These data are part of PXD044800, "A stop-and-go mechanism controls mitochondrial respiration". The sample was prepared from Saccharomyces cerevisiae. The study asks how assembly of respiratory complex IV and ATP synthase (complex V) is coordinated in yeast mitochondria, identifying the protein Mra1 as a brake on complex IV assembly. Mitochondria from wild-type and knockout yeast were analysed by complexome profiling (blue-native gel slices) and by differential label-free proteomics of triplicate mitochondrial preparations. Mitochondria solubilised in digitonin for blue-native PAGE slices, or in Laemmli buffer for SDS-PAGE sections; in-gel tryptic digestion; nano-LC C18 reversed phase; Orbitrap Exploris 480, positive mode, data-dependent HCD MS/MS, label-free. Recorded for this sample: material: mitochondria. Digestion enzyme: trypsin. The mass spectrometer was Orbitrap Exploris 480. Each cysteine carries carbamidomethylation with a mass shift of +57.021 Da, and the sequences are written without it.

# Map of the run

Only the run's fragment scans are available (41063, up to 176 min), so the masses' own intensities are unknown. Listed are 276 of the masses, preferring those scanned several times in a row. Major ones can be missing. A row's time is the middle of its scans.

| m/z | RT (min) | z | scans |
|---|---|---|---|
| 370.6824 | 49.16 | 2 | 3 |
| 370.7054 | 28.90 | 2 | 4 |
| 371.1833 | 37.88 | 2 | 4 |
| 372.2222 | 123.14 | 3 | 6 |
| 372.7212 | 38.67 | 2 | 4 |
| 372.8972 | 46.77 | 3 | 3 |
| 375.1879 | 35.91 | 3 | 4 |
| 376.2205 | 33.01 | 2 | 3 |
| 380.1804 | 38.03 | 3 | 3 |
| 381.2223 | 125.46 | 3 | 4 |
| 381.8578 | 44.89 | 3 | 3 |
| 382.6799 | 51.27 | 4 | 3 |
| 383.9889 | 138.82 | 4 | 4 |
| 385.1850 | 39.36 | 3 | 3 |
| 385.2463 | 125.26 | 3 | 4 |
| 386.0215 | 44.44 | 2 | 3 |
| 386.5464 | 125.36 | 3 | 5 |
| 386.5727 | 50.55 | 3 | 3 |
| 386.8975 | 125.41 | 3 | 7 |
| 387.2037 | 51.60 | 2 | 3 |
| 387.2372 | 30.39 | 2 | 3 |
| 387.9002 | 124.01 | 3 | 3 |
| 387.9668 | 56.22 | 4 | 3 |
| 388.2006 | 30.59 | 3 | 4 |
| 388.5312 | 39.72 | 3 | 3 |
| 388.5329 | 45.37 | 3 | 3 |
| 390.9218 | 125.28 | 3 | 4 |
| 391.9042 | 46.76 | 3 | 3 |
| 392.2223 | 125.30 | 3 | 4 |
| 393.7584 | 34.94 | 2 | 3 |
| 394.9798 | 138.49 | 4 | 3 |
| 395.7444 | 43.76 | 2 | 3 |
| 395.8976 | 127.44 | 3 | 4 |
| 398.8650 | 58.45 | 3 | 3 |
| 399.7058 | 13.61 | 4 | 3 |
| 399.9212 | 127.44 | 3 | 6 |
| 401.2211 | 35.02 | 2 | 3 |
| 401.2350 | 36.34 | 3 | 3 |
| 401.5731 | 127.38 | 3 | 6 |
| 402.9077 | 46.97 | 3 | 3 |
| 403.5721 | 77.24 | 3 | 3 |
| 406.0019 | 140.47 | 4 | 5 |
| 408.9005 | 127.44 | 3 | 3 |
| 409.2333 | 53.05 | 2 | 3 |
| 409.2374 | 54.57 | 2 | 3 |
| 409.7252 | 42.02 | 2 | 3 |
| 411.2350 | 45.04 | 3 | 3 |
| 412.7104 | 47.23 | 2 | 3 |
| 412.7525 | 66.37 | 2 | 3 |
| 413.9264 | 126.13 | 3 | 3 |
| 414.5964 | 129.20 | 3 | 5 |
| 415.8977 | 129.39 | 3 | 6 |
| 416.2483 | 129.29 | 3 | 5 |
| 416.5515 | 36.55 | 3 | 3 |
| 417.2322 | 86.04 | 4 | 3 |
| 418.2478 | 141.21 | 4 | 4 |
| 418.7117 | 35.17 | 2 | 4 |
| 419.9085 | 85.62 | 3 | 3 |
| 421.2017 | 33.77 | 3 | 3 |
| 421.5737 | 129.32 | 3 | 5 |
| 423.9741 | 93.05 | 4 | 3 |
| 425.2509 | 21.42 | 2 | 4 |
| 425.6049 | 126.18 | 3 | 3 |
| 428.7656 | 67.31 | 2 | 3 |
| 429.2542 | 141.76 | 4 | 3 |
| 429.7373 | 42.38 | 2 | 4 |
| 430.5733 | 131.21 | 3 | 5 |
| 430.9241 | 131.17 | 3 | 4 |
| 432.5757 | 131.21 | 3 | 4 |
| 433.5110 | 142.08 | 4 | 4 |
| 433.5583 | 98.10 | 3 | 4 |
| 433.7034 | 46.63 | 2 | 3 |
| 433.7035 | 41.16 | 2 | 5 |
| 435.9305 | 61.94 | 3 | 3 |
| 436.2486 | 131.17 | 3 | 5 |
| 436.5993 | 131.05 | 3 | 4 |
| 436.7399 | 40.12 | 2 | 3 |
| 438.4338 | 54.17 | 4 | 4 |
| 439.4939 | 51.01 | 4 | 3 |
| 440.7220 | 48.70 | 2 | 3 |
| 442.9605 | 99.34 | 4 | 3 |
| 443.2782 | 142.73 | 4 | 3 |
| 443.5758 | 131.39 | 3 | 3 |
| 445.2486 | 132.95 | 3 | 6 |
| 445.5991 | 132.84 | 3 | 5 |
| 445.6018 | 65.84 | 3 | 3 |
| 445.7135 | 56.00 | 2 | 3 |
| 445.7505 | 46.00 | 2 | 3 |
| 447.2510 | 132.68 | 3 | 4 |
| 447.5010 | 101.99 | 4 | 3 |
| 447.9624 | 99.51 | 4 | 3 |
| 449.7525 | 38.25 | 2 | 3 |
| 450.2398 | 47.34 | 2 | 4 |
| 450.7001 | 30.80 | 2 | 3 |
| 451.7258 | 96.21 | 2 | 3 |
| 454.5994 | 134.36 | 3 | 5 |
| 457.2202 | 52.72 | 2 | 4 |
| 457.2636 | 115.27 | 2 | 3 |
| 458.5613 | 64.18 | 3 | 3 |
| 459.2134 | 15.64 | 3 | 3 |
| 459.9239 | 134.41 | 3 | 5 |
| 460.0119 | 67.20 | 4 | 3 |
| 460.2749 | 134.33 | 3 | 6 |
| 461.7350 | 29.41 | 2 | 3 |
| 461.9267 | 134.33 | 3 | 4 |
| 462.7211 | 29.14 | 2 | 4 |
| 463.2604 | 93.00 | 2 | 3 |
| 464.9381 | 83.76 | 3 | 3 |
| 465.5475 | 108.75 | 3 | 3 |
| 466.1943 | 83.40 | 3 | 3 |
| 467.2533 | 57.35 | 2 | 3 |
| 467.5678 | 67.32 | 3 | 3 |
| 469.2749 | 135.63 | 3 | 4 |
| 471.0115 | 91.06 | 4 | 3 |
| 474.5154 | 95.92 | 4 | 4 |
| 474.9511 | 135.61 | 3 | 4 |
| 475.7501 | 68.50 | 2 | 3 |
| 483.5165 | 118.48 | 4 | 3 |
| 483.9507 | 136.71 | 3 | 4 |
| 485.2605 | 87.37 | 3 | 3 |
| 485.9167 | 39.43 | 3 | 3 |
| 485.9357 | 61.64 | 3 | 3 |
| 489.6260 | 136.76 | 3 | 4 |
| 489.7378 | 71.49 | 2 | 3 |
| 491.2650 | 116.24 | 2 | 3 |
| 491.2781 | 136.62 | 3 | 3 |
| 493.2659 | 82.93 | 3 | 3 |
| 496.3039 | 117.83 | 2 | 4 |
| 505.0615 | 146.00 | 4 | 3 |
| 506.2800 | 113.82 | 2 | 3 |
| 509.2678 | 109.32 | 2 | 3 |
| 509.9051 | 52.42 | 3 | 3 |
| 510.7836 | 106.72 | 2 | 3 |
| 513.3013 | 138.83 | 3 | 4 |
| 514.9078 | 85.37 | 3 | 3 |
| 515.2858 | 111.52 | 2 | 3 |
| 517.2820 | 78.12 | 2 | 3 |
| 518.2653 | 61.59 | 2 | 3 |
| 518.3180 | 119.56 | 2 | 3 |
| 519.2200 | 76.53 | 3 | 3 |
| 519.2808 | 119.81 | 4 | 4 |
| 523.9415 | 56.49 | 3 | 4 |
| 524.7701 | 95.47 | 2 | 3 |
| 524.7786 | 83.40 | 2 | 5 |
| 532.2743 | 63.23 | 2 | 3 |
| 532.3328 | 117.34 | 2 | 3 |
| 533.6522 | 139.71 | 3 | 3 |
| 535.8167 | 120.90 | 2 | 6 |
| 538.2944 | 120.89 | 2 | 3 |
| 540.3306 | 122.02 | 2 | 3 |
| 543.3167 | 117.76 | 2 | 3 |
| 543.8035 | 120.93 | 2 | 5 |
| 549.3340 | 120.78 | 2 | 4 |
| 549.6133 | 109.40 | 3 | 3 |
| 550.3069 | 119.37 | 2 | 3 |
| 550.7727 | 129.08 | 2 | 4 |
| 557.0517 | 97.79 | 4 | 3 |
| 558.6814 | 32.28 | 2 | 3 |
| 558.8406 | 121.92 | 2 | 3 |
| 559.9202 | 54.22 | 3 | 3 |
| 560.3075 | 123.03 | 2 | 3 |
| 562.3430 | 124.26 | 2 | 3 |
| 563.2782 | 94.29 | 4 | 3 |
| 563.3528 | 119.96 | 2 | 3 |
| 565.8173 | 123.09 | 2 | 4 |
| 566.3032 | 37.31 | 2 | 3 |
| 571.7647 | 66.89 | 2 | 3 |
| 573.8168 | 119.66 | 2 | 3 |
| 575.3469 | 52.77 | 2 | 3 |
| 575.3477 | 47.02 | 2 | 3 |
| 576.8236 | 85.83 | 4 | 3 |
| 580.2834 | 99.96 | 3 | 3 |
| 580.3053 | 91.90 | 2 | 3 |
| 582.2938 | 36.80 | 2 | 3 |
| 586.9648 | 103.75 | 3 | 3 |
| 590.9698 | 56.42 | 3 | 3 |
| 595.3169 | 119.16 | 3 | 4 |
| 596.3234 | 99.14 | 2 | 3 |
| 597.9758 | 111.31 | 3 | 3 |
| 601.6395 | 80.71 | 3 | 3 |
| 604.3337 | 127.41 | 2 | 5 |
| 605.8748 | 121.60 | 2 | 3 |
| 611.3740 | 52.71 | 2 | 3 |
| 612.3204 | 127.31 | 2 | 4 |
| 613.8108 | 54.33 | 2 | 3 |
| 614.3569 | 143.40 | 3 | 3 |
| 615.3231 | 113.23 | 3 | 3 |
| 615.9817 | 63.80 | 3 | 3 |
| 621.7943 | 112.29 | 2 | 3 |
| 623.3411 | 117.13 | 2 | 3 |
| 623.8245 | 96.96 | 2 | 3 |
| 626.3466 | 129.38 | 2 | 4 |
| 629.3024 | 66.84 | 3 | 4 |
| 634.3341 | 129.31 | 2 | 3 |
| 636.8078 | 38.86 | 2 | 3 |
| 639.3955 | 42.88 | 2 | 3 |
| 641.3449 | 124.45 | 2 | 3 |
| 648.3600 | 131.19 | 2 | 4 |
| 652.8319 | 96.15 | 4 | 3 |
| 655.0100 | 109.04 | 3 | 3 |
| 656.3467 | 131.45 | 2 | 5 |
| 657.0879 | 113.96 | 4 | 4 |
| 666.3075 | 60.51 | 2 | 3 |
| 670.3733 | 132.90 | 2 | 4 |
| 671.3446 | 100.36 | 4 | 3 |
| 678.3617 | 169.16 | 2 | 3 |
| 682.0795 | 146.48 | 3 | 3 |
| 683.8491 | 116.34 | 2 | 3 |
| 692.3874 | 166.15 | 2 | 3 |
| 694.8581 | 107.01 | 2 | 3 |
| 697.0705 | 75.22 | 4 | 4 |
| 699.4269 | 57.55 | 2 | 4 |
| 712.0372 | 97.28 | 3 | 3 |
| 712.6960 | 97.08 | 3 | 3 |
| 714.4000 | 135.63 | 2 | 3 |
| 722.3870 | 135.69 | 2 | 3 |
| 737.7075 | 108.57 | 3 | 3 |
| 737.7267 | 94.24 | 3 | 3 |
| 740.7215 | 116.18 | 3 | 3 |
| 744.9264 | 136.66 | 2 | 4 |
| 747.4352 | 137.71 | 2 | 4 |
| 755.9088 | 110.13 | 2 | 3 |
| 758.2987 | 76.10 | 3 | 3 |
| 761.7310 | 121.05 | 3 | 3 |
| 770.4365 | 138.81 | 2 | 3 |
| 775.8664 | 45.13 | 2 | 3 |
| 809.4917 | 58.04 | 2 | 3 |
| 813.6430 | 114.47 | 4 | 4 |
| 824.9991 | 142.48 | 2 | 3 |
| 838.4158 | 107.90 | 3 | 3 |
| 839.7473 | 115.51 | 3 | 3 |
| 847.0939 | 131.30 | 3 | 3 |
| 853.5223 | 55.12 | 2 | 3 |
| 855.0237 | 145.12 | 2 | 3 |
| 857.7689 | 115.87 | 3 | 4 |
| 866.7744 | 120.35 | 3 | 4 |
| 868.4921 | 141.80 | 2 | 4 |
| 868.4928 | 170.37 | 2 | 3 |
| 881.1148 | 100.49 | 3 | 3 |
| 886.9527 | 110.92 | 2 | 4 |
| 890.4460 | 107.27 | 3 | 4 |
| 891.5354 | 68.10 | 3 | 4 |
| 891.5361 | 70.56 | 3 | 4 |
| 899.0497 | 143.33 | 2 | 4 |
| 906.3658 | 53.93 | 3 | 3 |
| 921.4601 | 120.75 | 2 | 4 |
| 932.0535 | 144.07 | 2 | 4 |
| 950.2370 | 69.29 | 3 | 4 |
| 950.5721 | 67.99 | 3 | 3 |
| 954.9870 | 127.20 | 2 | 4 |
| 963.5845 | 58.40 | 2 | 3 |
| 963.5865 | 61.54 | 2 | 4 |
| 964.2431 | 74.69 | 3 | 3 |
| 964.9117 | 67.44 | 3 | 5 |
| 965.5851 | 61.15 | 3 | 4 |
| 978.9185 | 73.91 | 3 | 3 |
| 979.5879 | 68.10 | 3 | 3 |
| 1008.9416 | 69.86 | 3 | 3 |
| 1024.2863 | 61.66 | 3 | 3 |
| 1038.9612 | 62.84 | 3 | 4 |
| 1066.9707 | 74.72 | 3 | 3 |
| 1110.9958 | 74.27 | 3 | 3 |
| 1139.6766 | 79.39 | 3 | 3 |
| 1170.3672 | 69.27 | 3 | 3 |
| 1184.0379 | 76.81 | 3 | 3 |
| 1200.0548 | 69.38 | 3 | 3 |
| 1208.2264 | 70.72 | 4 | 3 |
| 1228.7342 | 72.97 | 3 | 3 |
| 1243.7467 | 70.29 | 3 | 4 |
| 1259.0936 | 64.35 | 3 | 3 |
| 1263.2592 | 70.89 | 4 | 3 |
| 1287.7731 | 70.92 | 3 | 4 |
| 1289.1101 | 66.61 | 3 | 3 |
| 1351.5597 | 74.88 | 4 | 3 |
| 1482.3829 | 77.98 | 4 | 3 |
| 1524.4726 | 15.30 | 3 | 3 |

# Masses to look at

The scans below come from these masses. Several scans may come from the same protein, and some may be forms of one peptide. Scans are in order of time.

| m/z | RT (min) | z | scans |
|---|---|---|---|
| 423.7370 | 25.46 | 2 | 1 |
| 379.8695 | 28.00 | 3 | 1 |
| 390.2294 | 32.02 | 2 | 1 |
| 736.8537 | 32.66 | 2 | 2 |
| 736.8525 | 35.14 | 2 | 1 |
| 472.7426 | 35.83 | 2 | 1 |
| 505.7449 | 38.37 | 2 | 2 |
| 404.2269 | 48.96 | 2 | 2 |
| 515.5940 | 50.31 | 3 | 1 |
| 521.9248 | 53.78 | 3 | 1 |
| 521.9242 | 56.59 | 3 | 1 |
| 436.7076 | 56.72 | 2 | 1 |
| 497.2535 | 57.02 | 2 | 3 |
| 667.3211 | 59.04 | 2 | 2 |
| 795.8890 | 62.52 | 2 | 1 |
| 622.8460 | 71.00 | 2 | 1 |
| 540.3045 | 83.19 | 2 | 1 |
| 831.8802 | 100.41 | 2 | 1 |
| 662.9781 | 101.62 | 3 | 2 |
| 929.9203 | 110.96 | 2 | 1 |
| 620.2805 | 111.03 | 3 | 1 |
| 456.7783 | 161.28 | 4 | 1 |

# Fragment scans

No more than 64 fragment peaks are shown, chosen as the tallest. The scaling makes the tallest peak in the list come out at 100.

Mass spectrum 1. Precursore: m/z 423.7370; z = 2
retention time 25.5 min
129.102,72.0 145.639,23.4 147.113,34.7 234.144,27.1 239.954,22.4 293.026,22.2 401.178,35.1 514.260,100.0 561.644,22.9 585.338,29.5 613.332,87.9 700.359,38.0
Peaks accounted for:
147.113  y1+
234.144  y2+
401.178  b3+
514.260  b4+
613.332  b5+
700.359  b6+
129.102  y1-H2O+
585.338  a5+
ID: REDLVSK
Conf.: firm, 98%
From: Mitochondrial inner membrane magnesium transporter MFM1 (MFM1, Q02783)

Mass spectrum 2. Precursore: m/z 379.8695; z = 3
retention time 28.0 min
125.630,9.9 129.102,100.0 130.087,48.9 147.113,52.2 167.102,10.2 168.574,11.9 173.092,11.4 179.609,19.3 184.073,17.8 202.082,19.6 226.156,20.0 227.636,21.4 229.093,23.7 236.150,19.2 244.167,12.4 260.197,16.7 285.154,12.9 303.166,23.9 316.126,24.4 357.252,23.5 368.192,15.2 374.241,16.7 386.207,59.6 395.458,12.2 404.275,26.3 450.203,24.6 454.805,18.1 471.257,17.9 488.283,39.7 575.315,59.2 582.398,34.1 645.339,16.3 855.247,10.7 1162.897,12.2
Peaks accounted for:
147.113  y1+
260.197  y2+
374.241  y3+
488.283  y4+
575.315  y5+
303.166  b3+
450.203  b4+
129.102  y1-H2O+
130.087  y1-NH3+
471.257  y4-NH3+
285.154  b3-H2O+
386.207  b4-CH4SO+
316.126  SNN internal
ID: KSSM(ox)LSNNIK
Conf.: firm, 99%
From: Small ribosomal subunit protein uS9m (MRPS9, P38120)

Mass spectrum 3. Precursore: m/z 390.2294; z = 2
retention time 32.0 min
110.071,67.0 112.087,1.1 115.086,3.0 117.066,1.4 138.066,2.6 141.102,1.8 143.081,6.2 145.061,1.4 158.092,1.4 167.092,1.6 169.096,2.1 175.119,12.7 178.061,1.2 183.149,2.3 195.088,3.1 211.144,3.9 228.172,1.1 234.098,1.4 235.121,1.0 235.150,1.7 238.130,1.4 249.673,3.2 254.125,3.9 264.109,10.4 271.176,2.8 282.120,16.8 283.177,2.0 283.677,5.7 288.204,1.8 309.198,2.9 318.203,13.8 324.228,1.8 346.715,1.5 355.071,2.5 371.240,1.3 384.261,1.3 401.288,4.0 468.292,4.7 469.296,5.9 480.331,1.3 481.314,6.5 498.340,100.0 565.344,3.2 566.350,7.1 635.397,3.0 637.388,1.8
Peaks accounted for:
175.119  y1+
288.204  y2+
401.288  y3+
498.340  y4+
249.673  y4++
635.397  y5+
318.203  y5++
346.715  y6++
145.061  b2+
282.120  b3+
158.092  y1-NH3+
271.176  y2-NH3+
384.261  y3-NH3+
480.331  y4-H2O+
481.314  y4-NH3+
264.109  b3-H2O+
117.066  a2+
254.125  a3+
167.092  GH-CO internal
183.149  PL-CO internal
195.088  GH internal
211.144  PL internal
235.121  HP internal
324.228  PLL internal
110.071  imm(H)
112.087  imm(R-NH3)
ID: SGHPLLR
Conf.: firm, 99%
From: Large ribosomal subunit protein mL43 (MRPL51, Q06090)

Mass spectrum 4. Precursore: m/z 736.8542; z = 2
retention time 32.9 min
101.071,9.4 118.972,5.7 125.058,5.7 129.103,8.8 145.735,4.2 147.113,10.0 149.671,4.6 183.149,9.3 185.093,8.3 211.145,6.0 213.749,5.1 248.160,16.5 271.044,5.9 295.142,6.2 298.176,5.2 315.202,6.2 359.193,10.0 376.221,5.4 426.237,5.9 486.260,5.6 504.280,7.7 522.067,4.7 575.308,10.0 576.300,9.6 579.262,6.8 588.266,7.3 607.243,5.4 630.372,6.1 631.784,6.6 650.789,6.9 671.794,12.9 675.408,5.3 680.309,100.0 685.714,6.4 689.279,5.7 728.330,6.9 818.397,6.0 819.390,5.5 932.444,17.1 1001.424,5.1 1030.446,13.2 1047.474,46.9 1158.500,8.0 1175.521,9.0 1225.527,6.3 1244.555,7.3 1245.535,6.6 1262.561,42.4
Peaks accounted for:
147.113  y1+
248.160  y2+
376.221  y3+
504.280  y4+
575.308  y5+
818.397  y7+
932.444  y8+
1047.474  y9+
1175.521  y10+
588.266  y10++
1262.561  y11+
631.784  y11++
680.309  y12++
211.145  b2+
298.176  b3+
426.237  b4+
1225.527  b11+
129.103  y1-H2O+
359.193  y3-NH3+
486.260  y4-H2O+
1030.446  y9-NH3+
1158.500  y10-NH3+
579.262  y10-H2O++
1244.555  y11-H2O+
1245.535  y11-NH3+
671.794  y12-NH3++
183.149  a2+
728.330  prec-NH3++
185.093  PS internal
101.071  imm(Q)
ID: LPSQN(deam)NNEAQQTK
Conf.: good, 95%
From: Small ribosomal subunit protein uS9m (MRPS9, P38120)

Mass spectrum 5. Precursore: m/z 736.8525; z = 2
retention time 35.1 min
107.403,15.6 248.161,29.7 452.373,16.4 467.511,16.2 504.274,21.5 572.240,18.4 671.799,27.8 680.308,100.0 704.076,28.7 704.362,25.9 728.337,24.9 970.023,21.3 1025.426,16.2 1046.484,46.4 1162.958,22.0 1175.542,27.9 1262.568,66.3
Same precursor as scan 4, but 2 min later. A modification may sit on another residue here, which would move the fragments between the two sites. The peaks in common include scan 4's y2+, y4+, y10+, y11+ and y12++.
Peaks accounted for:
248.161  y2+
504.274  y4+
704.362  y6+
1046.484  y9+
1175.542  y10+
1262.568  y11+
680.308  y12++
671.799  y12-NH3++
728.337  prec-NH3++
ID: LPSQ(deam)NNNEAQQTK
Conf.: good, 90%
From: Small ribosomal subunit protein uS9m (MRPS9, P38120)

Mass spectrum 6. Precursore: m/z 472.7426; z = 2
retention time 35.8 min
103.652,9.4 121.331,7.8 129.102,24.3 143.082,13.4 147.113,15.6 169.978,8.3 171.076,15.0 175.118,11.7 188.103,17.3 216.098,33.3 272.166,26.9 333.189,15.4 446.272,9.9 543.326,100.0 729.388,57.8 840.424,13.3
Peaks accounted for:
175.118  y1+
333.189  y3+
446.272  y4+
543.326  y5+
272.166  y5++
729.388  y7+
216.098  b2+
188.103  a2+
ID: NTGEPLGTR
Conf.: firm, 99%
From: Large ribosomal subunit protein uL14m (MRPL38, P35996)

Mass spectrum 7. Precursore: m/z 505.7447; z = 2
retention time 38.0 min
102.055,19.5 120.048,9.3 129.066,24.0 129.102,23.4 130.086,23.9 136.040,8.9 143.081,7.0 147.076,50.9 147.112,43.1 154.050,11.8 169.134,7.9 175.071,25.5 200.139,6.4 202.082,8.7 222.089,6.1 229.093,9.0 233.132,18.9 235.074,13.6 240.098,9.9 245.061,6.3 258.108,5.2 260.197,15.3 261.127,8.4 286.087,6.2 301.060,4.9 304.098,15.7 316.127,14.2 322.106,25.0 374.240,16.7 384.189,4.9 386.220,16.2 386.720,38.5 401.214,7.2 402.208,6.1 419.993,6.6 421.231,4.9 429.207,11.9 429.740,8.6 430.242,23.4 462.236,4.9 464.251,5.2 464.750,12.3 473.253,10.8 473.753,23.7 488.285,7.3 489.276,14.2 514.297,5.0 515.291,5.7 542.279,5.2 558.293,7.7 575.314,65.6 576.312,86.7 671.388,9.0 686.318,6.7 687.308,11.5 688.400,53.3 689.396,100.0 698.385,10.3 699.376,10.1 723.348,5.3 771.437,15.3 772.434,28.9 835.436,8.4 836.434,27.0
Peaks accounted for:
147.112  y1+
260.197  y2+
374.240  y3+
488.285  y4+
575.314  y5+
688.400  y6+
835.436  y7+
175.071  b2+
322.106  b3+
129.102  y1-H2O+
130.086  y1-NH3+
558.293  y5-NH3+
771.437  y7-CH4SO+
258.108  b3-CH4SO+
304.098  b3-H2O+
147.076  a2+
473.253  prec-CH4SO++
316.127  SNN internal
429.207  LSNN internal
473.753  prec-CH4SO++ isotope
576.312  y5+ isotope
772.434  y7-CH4SO+ isotope
836.434  y7+ isotope
ID: SSM(ox)LSNNIK picked at isotope +1
Conf.: tentative, 60%
Alternative assignments: SSM(ox)LSN(deam)NIK, speculative, 5%
From: Small ribosomal subunit protein uS9m (MRPS9, P38120), if the peptide is right

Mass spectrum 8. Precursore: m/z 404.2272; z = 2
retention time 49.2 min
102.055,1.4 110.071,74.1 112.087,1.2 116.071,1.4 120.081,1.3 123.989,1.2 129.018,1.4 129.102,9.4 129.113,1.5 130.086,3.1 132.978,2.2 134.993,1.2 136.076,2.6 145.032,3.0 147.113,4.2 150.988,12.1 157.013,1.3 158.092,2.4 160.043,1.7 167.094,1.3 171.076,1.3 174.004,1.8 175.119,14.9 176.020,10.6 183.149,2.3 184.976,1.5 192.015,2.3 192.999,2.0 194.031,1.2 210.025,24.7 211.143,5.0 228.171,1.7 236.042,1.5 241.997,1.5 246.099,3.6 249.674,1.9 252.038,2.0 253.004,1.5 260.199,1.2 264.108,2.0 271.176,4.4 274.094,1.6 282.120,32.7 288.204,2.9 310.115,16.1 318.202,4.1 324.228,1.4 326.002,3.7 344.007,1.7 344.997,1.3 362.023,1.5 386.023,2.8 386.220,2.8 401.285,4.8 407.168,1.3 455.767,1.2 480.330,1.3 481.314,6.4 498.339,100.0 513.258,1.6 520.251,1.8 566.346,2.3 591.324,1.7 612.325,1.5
Against scan 3, the neutral mass is about 28.00 Da heavier. Recurring here: that scan's y1+, y2+, y3+, y4+, y4++ and y5++. Moved by the same mass: that scan's b3+ to 310.115.
Peaks accounted for:
175.119  y1+
288.204  y2+
401.285  y3+
498.339  y4+
249.674  y4++
318.202  y5++
310.115  b3+
407.168  b4+
520.251  b5+
158.092  y1-NH3+
271.176  y2-NH3+
480.330  y4-H2O+
481.314  y4-NH3+
282.120  a3+
183.149  PL-CO internal
211.143  PL internal
324.228  PLL internal
110.071  imm(H)
112.087  imm(R-NH3)
129.113  imm(R)
ID: (fo)-SGHPLLR
Conf.: good, 85%
From: Large ribosomal subunit protein mL43 (MRPL51, Q06090)

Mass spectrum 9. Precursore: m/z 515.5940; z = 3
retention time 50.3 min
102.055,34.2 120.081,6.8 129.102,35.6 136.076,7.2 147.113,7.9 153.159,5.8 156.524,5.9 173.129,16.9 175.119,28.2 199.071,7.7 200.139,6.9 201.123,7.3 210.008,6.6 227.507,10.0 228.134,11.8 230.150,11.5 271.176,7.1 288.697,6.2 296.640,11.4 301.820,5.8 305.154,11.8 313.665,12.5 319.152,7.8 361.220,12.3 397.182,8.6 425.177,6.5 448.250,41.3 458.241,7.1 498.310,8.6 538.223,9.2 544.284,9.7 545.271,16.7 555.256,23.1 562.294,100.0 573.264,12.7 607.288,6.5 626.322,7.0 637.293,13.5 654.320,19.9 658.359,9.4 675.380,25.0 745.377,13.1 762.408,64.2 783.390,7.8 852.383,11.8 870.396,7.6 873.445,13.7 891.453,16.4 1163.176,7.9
Peaks accounted for:
175.119  y1+
361.220  y3+
448.250  y4+
562.294  y5+
675.380  y6+
762.408  y7+
891.453  y8+
230.150  b2+
555.256  b5+
654.320  b6+
870.396  b8+
544.284  y5-H2O+
545.271  y5-NH3+
658.359  y6-NH3+
745.377  y7-NH3+
873.445  y8-H2O+
538.223  b5-NH3+
637.293  b6-NH3+
319.152  b6-NH3++
852.383  b8-H2O+
626.322  a6+
173.129  SL-CO internal
200.139  LN-CO internal
201.123  SL internal
228.134  LN internal
425.177  ND(-h2o)NV internal
102.055  imm(E)
ID: TKND(-h2o)NVESLNSSVR
Conf.: fair, 80%
From: Large ribosomal subunit protein mL43 (MRPL51, Q06090), if the peptide is right

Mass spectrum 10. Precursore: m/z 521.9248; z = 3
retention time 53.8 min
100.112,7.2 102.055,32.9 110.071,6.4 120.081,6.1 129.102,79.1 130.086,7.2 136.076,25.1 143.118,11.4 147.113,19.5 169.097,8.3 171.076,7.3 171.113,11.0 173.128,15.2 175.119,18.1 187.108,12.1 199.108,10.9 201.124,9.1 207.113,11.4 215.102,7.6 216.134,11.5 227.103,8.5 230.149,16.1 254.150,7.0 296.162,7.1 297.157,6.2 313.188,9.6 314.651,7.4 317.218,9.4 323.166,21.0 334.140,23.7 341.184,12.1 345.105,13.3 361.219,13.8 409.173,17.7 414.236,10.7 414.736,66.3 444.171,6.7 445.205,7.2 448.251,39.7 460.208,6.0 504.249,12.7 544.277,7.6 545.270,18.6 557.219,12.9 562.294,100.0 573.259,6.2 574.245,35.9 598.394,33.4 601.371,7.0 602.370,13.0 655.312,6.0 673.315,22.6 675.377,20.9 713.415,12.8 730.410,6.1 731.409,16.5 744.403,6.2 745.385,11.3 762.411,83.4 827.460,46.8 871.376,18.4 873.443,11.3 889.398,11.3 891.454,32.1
Peaks accounted for:
175.119  y1+
361.219  y3+
448.251  y4+
562.294  y5+
675.377  y6+
762.411  y7+
891.454  y8+
230.149  b2+
460.208  b4+
574.245  b5+
673.315  b6+
889.398  b8+
545.270  y5-NH3+
744.403  y7-H2O+
745.385  y7-NH3+
873.443  y8-H2O+
557.219  b5-NH3+
871.376  b8-H2O+
169.097  SV-H2O internal
173.128  SL-CO internal
187.108  SV internal
201.124  SL internal
345.105  N(deam)DN internal
444.171  N(deam)DNV internal
102.055  imm(E)
ID: TKN(deam)DNVESLNSSVR
Conf.: fair, 80%
Alternative assignments: TKNDN(deam)VESLNSSVR, speculative, 15%
From: Large ribosomal subunit protein mL43 (MRPL51, Q06090)

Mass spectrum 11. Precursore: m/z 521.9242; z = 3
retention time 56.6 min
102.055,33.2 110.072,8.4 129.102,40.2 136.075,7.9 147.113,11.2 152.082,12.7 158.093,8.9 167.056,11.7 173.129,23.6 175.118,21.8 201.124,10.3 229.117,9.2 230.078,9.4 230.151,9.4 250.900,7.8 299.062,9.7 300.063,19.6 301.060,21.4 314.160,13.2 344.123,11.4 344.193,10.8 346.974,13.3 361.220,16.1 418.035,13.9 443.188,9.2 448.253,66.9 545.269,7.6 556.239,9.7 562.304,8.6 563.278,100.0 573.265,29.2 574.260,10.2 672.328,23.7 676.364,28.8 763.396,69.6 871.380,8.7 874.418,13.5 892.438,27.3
Peaks accounted for:
175.118  y1+
361.220  y3+
448.253  y4+
563.278  y5+
676.364  y6+
763.396  y7+
892.438  y8+
230.151  b2+
344.193  b3+
573.265  b5+
672.328  b6+
158.093  y1-NH3+
545.269  y5-H2O+
874.418  y8-H2O+
556.239  b5-NH3+
871.380  b8-NH3+
173.129  SL-CO internal
201.124  SL internal
229.117  VE internal
230.078  ND internal
344.123  NDN internal
443.188  NDNV internal
102.055  imm(E)
ID: TKNDNVESLN(deam)SSVR
Conf.: firm, 98%
From: Large ribosomal subunit protein mL43 (MRPL51, Q06090)

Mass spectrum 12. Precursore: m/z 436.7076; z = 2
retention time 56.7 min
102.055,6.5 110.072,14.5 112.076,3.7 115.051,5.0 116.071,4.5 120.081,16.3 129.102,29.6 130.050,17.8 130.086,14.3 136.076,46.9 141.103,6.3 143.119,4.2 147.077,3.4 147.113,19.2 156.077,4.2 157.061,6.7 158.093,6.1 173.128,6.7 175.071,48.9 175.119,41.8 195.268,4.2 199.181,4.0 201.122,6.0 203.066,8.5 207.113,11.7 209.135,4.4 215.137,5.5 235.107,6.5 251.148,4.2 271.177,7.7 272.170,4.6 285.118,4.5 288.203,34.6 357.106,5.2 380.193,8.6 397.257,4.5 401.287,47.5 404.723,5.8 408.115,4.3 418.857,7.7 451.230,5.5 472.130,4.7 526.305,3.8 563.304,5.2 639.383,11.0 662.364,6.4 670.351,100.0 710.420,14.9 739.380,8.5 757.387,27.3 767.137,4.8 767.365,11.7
Peaks accounted for:
175.119  y1+
288.203  y2+
401.287  y3+
670.351  y6+
757.387  y7+
203.066  b2+
472.130  b5+
158.093  y1-NH3+
271.177  y2-NH3+
739.380  y7-H2O+
357.106  b4-H2O+
175.071  a2+
ID: DSDGD(-h2o)ILR
Conf.: tentative, 45%
Alternative assignments: DSD(-h2o)GDILR, tentative, 45%
From: Large ribosomal subunit protein mL43 (MRPL51, Q06090)

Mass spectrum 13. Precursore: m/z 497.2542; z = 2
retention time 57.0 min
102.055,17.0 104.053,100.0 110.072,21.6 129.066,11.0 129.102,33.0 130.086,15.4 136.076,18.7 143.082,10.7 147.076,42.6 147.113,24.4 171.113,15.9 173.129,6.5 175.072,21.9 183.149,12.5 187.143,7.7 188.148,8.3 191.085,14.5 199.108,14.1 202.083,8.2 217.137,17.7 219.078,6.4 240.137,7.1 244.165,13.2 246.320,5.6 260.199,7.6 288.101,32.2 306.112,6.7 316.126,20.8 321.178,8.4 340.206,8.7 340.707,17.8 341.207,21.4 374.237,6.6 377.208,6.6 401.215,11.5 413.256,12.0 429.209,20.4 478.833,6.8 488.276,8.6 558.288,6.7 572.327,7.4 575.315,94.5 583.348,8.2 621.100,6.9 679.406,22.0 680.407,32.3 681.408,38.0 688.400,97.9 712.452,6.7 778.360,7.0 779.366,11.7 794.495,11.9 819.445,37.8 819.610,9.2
Against scan 2, this peptide measures about 144.09 Da lighter. Shared peaks include scan 2's y1+, y2+, y3+, y4+ and y5+. Shifted by that mass: scan 2's b4+ to 306.112 (b3+ here).
Peaks accounted for:
147.113  y1+
260.199  y2+
374.237  y3+
488.276  y4+
575.315  y5+
688.400  y6+
819.445  y7+
175.072  b2+
306.112  b3+
129.102  y1-H2O+
130.086  y1-NH3+
558.288  y5-NH3+
401.215  y7-H2O++
288.101  b3-H2O+
147.076  a2+
191.085  SM-CO internal
202.083  SN internal
219.078  SM internal
316.126  SNN internal
429.209  LSNN internal
104.053  imm(M)
ID: SSMLSNNIK
Conf.: firm, 99%
From: Small ribosomal subunit protein uS9m (MRPS9, P38120)

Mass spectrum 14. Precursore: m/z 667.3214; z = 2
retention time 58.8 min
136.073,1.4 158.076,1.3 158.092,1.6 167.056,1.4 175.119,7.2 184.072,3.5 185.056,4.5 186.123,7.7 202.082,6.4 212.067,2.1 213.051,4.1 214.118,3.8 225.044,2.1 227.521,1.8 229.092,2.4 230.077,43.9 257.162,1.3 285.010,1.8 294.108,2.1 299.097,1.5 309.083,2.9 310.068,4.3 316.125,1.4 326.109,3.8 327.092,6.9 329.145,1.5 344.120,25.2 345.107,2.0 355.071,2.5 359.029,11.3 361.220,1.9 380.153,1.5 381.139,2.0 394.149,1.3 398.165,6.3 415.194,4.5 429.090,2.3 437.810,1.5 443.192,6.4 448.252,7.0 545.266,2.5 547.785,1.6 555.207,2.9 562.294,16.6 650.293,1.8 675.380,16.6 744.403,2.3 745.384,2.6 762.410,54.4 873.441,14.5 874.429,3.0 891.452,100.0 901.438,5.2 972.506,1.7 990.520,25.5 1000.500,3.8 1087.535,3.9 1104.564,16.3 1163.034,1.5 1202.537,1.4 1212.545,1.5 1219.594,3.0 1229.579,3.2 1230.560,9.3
Compared with scan 11, the neutral mass is about 230.12 Da lighter. Recurring here: scan 11's y1+, y3+ and y4+.
Peaks accounted for:
175.119  y1+
361.220  y3+
448.252  y4+
562.294  y5+
675.380  y6+
762.410  y7+
891.452  y8+
990.520  y9+
1104.564  y10+
1219.594  y11+
230.077  b2+
344.120  b3+
443.192  b4+
158.092  y1-NH3+
257.162  y2-NH3+
545.266  y5-NH3+
744.403  y7-H2O+
745.384  y7-NH3+
873.441  y8-H2O+
874.429  y8-NH3+
972.506  y9-H2O+
1087.535  y10-NH3+
212.067  b2-H2O+
213.051  b2-NH3+
326.109  b3-H2O+
327.092  b3-NH3+
555.207  b5-NH3+
202.082  a2+
316.125  a3+
415.194  a4+
186.123  NV-CO internal
214.118  NV internal
329.145  DNV internal
ID: NDNVESLNSSVR
Conf.: firm, 99%
From: Large ribosomal subunit protein mL43 (MRPL51, Q06090)

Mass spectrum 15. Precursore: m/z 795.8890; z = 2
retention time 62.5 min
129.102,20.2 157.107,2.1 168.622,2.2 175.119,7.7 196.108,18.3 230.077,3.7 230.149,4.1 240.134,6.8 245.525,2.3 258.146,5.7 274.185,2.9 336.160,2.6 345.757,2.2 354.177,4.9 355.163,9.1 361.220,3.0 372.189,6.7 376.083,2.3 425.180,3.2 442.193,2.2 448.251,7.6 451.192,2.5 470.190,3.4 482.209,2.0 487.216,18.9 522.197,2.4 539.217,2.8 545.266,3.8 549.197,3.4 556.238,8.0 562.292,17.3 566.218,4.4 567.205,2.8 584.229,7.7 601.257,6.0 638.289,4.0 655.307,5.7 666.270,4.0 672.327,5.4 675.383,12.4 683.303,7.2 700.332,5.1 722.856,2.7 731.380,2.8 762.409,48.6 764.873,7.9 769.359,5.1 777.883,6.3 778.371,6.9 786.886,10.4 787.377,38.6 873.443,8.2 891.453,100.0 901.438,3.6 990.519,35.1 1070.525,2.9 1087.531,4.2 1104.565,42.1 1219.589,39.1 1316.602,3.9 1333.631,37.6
Against scan 11, this peptide measures about 27.01 Da heavier. Recurring here: that scan's y1+, y3+ and y4+.
Peaks accounted for:
175.119  y1+
274.185  y2+
361.220  y3+
448.251  y4+
562.292  y5+
675.383  y6+
762.409  y7+
891.453  y8+
990.519  y9+
1104.565  y10+
1219.589  y11+
1333.631  y12+
731.380  y13++
258.146  b2+
372.189  b3+
487.216  b4+
601.257  b5+
700.332  b6+
157.107  y1-H2O+
545.266  y5-NH3+
873.443  y8-H2O+
1087.531  y10-NH3+
1316.602  y12-NH3+
722.856  y13-NH3++
240.134  b2-H2O+
354.177  b3-H2O+
355.163  b3-NH3+
470.190  b4-NH3+
584.229  b5-NH3+
683.303  b6-NH3+
230.149  a2+
672.327  a6+
786.886  prec-H2O++
787.377  prec-NH3++
230.077  ND internal
ID: (fo)-TKNDNVESLNSSVR
Conf.: tentative, 60%
Alternative assignments: TK(fo)NDNVESLNSSVR, speculative, 25%
From: Large ribosomal subunit protein mL43 (MRPL51, Q06090)

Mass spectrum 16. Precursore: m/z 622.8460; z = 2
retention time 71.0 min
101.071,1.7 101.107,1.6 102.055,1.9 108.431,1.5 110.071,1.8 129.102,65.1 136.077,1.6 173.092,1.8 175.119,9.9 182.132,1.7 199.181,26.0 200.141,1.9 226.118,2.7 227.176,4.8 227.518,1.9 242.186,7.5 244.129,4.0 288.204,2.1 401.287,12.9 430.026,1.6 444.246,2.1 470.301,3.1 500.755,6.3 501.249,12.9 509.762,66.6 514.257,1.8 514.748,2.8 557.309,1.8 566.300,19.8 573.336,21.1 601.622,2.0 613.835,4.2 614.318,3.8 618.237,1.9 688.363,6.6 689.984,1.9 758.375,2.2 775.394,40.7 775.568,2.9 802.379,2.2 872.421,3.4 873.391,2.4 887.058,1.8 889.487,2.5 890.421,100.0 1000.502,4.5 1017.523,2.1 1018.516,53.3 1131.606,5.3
Peaks accounted for:
175.119  y1+
288.204  y2+
401.287  y3+
573.336  y5+
688.363  y6+
775.394  y7+
890.421  y8+
1018.516  y9+
509.762  y9++
1131.606  y10+
566.300  y10++
227.176  b2+
470.301  b4+
758.375  y7-NH3+
873.391  y8-NH3+
1000.502  y9-H2O+
500.755  y9-H2O++
501.249  y9-NH3++
199.181  a2+
613.835  prec-H2O++
242.186  LK internal
244.129  KD internal
444.246  LKDS internal
101.107  imm(K)
ID: LLKDSDGDILR
Conf.: firm, 99%
From: Large ribosomal subunit protein mL43 (MRPL51, Q06090)

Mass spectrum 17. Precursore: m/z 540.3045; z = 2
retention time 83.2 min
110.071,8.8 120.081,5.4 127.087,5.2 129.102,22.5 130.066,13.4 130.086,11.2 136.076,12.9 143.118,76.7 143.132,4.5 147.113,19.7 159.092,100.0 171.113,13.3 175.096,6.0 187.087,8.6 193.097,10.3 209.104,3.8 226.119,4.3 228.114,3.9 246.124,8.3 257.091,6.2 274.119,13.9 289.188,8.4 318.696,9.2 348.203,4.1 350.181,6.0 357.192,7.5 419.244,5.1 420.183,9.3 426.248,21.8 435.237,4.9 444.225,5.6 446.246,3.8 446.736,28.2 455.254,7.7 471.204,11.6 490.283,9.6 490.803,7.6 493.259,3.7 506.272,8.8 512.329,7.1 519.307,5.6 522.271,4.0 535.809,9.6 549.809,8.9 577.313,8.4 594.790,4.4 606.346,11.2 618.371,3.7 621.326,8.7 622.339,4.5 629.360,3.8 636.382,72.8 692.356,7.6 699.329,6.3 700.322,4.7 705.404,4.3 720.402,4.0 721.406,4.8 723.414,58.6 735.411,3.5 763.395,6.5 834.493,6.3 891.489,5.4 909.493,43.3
Peaks accounted for:
147.113  y1+
289.188  y3+
426.248  y4+
636.382  y6+
318.696  y6++
723.414  y7+
909.493  y8+
455.254  y8++
171.113  b2+
357.192  b3+
444.225  b4+
129.102  y1-H2O+
130.086  y1-NH3+
705.404  y7-H2O+
891.489  y8-H2O+
446.246  y8-H2O++
446.736  y8-NH3++
143.118  a2+
209.104  HA internal
246.124  WS-CO internal
274.119  WS internal
348.203  PLH internal
419.244  PLHA internal
435.237  SPLH internal
110.071  imm(H)
159.092  imm(W)
ID: GIWSPLHAAK
Conf.: firm, 99%
From: Large ribosomal subunit protein mL43 (MRPL51, Q06090)

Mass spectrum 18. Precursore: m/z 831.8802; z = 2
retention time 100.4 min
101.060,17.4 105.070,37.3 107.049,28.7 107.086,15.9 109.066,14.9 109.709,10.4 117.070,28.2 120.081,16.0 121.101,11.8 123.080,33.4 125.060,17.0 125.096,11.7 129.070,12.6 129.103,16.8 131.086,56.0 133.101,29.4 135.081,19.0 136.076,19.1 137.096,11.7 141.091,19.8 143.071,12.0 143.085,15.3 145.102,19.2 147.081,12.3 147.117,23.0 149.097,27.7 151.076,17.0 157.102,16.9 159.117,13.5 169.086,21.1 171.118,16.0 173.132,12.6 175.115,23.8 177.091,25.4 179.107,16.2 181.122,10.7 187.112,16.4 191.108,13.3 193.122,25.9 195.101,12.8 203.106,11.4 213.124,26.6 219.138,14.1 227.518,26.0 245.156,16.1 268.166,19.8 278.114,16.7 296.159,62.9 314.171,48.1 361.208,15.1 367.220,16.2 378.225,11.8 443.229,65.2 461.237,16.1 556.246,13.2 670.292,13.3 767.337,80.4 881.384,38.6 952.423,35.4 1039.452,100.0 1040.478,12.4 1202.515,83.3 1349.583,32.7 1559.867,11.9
Peaks accounted for:
556.246  y4+
670.292  y5+
767.337  y6+
881.384  y7+
952.423  y8+
1039.452  y9+
1202.515  y10+
1349.583  y11+
213.124  b2+
314.171  b3+
461.237  b4+
296.159  b3-H2O+
443.229  b4-H2O+
120.081  imm(F)
136.076  imm(Y)
ID: (fo)-LATFYSANPNHEDR
Conf.: good, 90%
From: Small ribosomal subunit protein uS9m (MRPS9, P38120)

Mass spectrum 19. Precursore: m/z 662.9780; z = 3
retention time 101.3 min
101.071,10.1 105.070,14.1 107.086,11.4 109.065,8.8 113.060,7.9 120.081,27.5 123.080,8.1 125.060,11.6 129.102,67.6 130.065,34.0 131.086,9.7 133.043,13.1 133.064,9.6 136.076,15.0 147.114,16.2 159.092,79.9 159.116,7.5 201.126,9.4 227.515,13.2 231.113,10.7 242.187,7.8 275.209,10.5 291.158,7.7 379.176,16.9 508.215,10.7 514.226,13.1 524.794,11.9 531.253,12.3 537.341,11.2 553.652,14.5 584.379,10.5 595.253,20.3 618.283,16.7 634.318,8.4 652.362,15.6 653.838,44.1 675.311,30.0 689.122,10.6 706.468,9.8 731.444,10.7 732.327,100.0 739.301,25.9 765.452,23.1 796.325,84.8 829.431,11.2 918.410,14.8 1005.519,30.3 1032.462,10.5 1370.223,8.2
Peaks accounted for:
379.176  y3+
508.215  y4+
595.253  y5+
739.301  y7+
796.325  y8+
242.187  b2+
584.379  b5+
731.444  b6+
1005.519  b8+
531.253  y5-CH4SO+
618.283  y6-CH4SO+
732.327  y8-CH4SO+
918.410  y9-CH4SO+
101.071  imm(Q)
120.081  imm(F)
133.043  imm(C(cam))
159.092  imm(W)
ID: KITLQFCNWGGSSEGM(ox)R
Conf.: firm, 99%
From: Large ribosomal subunit protein mL43 (MRPL51, Q06090)

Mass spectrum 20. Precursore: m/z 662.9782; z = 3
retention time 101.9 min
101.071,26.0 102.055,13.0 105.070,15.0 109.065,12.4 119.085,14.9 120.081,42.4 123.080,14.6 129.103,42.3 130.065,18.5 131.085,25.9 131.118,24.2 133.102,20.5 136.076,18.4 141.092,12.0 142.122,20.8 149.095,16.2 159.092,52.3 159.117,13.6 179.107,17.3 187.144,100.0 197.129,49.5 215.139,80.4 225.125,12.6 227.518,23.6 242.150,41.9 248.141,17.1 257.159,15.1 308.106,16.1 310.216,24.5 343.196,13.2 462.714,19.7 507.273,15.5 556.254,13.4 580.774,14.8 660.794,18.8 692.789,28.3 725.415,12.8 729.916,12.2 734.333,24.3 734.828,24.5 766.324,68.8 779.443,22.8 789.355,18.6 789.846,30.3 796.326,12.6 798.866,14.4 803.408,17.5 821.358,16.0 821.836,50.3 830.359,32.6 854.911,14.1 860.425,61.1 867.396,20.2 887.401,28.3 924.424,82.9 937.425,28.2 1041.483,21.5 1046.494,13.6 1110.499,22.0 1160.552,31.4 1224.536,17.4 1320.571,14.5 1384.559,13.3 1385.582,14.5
Peaks accounted for:
507.273  y4+
867.396  y8+
924.424  y9+
462.714  y9++
1110.499  y10+
1224.536  y11+
1384.559  y12+
692.789  y12++
766.324  y13++
830.359  y14++
937.425  y16++
215.139  b2+
129.103  y1-H2O+
860.425  y9-CH4SO+
1320.571  y12-CH4SO+
660.794  y12-CH4SO++
821.358  y14-H2O++
821.836  y14-NH3++
197.129  b2-H2O+
310.216  b3-H2O+
1046.494  b8-NH3+
187.144  a2+
242.150  LQ internal
308.106  FC internal
343.196  TLQ internal
101.071  imm(Q)
102.055  imm(E)
120.081  imm(F)
159.092  imm(W)
ID: ITLQFCNWGGSSEGM(ox)RK
Conf.: firm, 99%
From: Large ribosomal subunit protein mL43 (MRPL51, Q06090)

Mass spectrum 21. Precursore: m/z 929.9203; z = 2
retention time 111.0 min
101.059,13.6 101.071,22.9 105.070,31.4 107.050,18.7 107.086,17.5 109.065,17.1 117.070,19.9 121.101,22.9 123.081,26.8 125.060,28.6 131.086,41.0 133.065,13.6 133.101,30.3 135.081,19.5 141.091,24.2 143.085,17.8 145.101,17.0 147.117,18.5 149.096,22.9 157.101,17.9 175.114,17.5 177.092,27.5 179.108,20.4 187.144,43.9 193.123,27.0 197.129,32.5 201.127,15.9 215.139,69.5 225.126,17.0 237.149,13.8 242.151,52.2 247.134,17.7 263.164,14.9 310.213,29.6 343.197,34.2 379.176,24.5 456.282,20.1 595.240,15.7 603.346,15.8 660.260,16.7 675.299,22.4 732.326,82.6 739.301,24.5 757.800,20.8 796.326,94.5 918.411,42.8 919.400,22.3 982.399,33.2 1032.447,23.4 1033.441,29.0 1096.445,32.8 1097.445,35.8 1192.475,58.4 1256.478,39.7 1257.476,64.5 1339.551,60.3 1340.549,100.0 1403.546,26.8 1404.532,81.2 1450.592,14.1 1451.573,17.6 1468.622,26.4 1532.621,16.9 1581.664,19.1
Against scan 19, the neutral mass is about 128.09 Da lighter. The peaks in common include scan 19's y3+, y7+ and y8+. Moved by the same mass: that scan's b5+ to 456.282 (b4+ here), b6+ to 603.346 (b5+ here).
Peaks accounted for:
379.176  y3+
739.301  y7+
796.326  y8+
982.399  y9+
1096.445  y10+
1256.478  y11+
1403.546  y12+
215.139  b2+
456.282  b4+
603.346  b5+
732.326  y8-CH4SO+
918.411  y9-CH4SO+
1032.447  y10-CH4SO+
1192.475  y11-CH4SO+
1339.551  y12-CH4SO+
757.800  y13-NH3++
197.129  b2-H2O+
310.213  b3-H2O+
187.144  a2+
343.197  TLQ internal
101.071  imm(Q)
1033.441  y10-CH4SO+ isotope
1097.445  y10+ isotope
ID: ITLQFCNWGGSSEGM(ox)R
Conf.: good, 90%
From: Large ribosomal subunit protein mL43 (MRPL51, Q06090)

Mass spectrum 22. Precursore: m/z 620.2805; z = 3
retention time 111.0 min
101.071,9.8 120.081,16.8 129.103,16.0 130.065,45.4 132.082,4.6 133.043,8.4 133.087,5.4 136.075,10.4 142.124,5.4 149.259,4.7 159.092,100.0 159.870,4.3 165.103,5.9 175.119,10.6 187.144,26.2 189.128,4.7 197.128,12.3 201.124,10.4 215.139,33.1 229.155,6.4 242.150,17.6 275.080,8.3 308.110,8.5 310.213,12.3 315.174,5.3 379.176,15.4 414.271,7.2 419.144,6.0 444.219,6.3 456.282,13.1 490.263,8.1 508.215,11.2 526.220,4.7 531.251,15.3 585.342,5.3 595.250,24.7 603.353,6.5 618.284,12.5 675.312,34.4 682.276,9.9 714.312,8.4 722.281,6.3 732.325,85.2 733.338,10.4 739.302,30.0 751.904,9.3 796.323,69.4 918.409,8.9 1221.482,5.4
Same neutral mass as scan 21, at another charge and at about the same time. Recurring here: that scan's b2+, b4+, b5+, y3+, y7+ and y8+.
Peaks accounted for:
175.119  y1+
379.176  y3+
508.215  y4+
595.250  y5+
682.276  y6+
739.302  y7+
796.323  y8+
215.139  b2+
456.282  b4+
603.353  b5+
444.219  y4-CH4SO+
531.251  y5-CH4SO+
618.284  y6-CH4SO+
722.281  y7-NH3+
732.325  y8-CH4SO+
918.409  y9-CH4SO+
197.128  b2-H2O+
310.213  b3-H2O+
585.342  b5-H2O+
187.144  a2+
242.150  LQ internal
275.080  CN internal
490.263  TLQF internal
101.071  imm(Q)
120.081  imm(F)
133.043  imm(C(cam))
159.092  imm(W)
ID: ITLQFCNWGGSSEGM(ox)R
Conf.: firm, 99%
From: Large ribosomal subunit protein mL43 (MRPL51, Q06090)

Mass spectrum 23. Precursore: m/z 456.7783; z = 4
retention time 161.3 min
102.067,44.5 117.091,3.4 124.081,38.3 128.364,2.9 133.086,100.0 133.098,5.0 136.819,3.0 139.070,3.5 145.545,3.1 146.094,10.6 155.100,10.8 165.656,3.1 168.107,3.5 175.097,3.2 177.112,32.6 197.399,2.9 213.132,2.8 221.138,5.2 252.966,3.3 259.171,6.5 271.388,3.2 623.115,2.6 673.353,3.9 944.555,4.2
Peaks accounted for: none made
ID: unknown

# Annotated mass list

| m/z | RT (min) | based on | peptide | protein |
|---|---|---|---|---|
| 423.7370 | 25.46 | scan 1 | REDLVSK | MFM1 |
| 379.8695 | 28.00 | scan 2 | KSSM(ox)LSNNIK | MRPS9 |
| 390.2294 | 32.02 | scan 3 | SGHPLLR | MRPL51 |
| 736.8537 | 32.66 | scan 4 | LPSQN(deam)NNEAQQTK | MRPS9 |
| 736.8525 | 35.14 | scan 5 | LPSQ(deam)NNNEAQQTK | MRPS9 |
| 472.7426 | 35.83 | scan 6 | NTGEPLGTR | MRPL38 |
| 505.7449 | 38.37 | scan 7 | SSM(ox)LSNNIK picked at isotope +1 (uncertain) | MRPS9, if the peptide is right |
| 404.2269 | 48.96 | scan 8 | (fo)-SGHPLLR | MRPL51 |
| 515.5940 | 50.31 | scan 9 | TKND(-h2o)NVESLNSSVR (uncertain) | MRPL51, if the peptide is right |
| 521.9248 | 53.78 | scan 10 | TKN(deam)DNVESLNSSVR (site uncertain) | MRPL51 |
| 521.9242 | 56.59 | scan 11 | TKNDNVESLN(deam)SSVR | MRPL51 |
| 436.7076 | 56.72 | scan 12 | DSDGD(-h2o)ILR (site uncertain) | MRPL51 |
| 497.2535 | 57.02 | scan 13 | SSMLSNNIK | MRPS9 |
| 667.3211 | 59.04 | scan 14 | NDNVESLNSSVR | MRPL51 |
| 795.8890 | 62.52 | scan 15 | (fo)-TKNDNVESLNSSVR (site uncertain) | MRPL51 |
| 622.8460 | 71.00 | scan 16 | LLKDSDGDILR | MRPL51 |
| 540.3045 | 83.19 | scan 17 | GIWSPLHAAK | MRPL51 |
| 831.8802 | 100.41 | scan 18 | (fo)-LATFYSANPNHEDR | MRPS9 |
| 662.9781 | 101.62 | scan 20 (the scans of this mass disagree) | ITLQFCNWGGSSEGM(ox)RK | MRPL51 |
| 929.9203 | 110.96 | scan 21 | ITLQFCNWGGSSEGM(ox)R | MRPL51 |
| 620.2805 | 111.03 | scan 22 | ITLQFCNWGGSSEGM(ox)R | MRPL51 |
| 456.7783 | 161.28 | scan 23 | no label | - |

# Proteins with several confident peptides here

- Scans 2, 4, 5, 13 and 18: 4 peptides of Small ribosomal subunit protein uS9m (MRPS9, P38120). These scans cover residues 41-54, 68-80 and 135-144 of its 278 residues. Scan 7 may belong here too.
- Scans 3, 8, 10, 11, 12, 14, 15, 16, 17, 19, 20, 21 and 22: 9 peptides of Large ribosomal subunit protein mL43 (MRPL51, Q06090). These scans cover residues 25-42, 67-73, 100-110 and 113-136 of its 140 residues. Scan 9 may belong here too.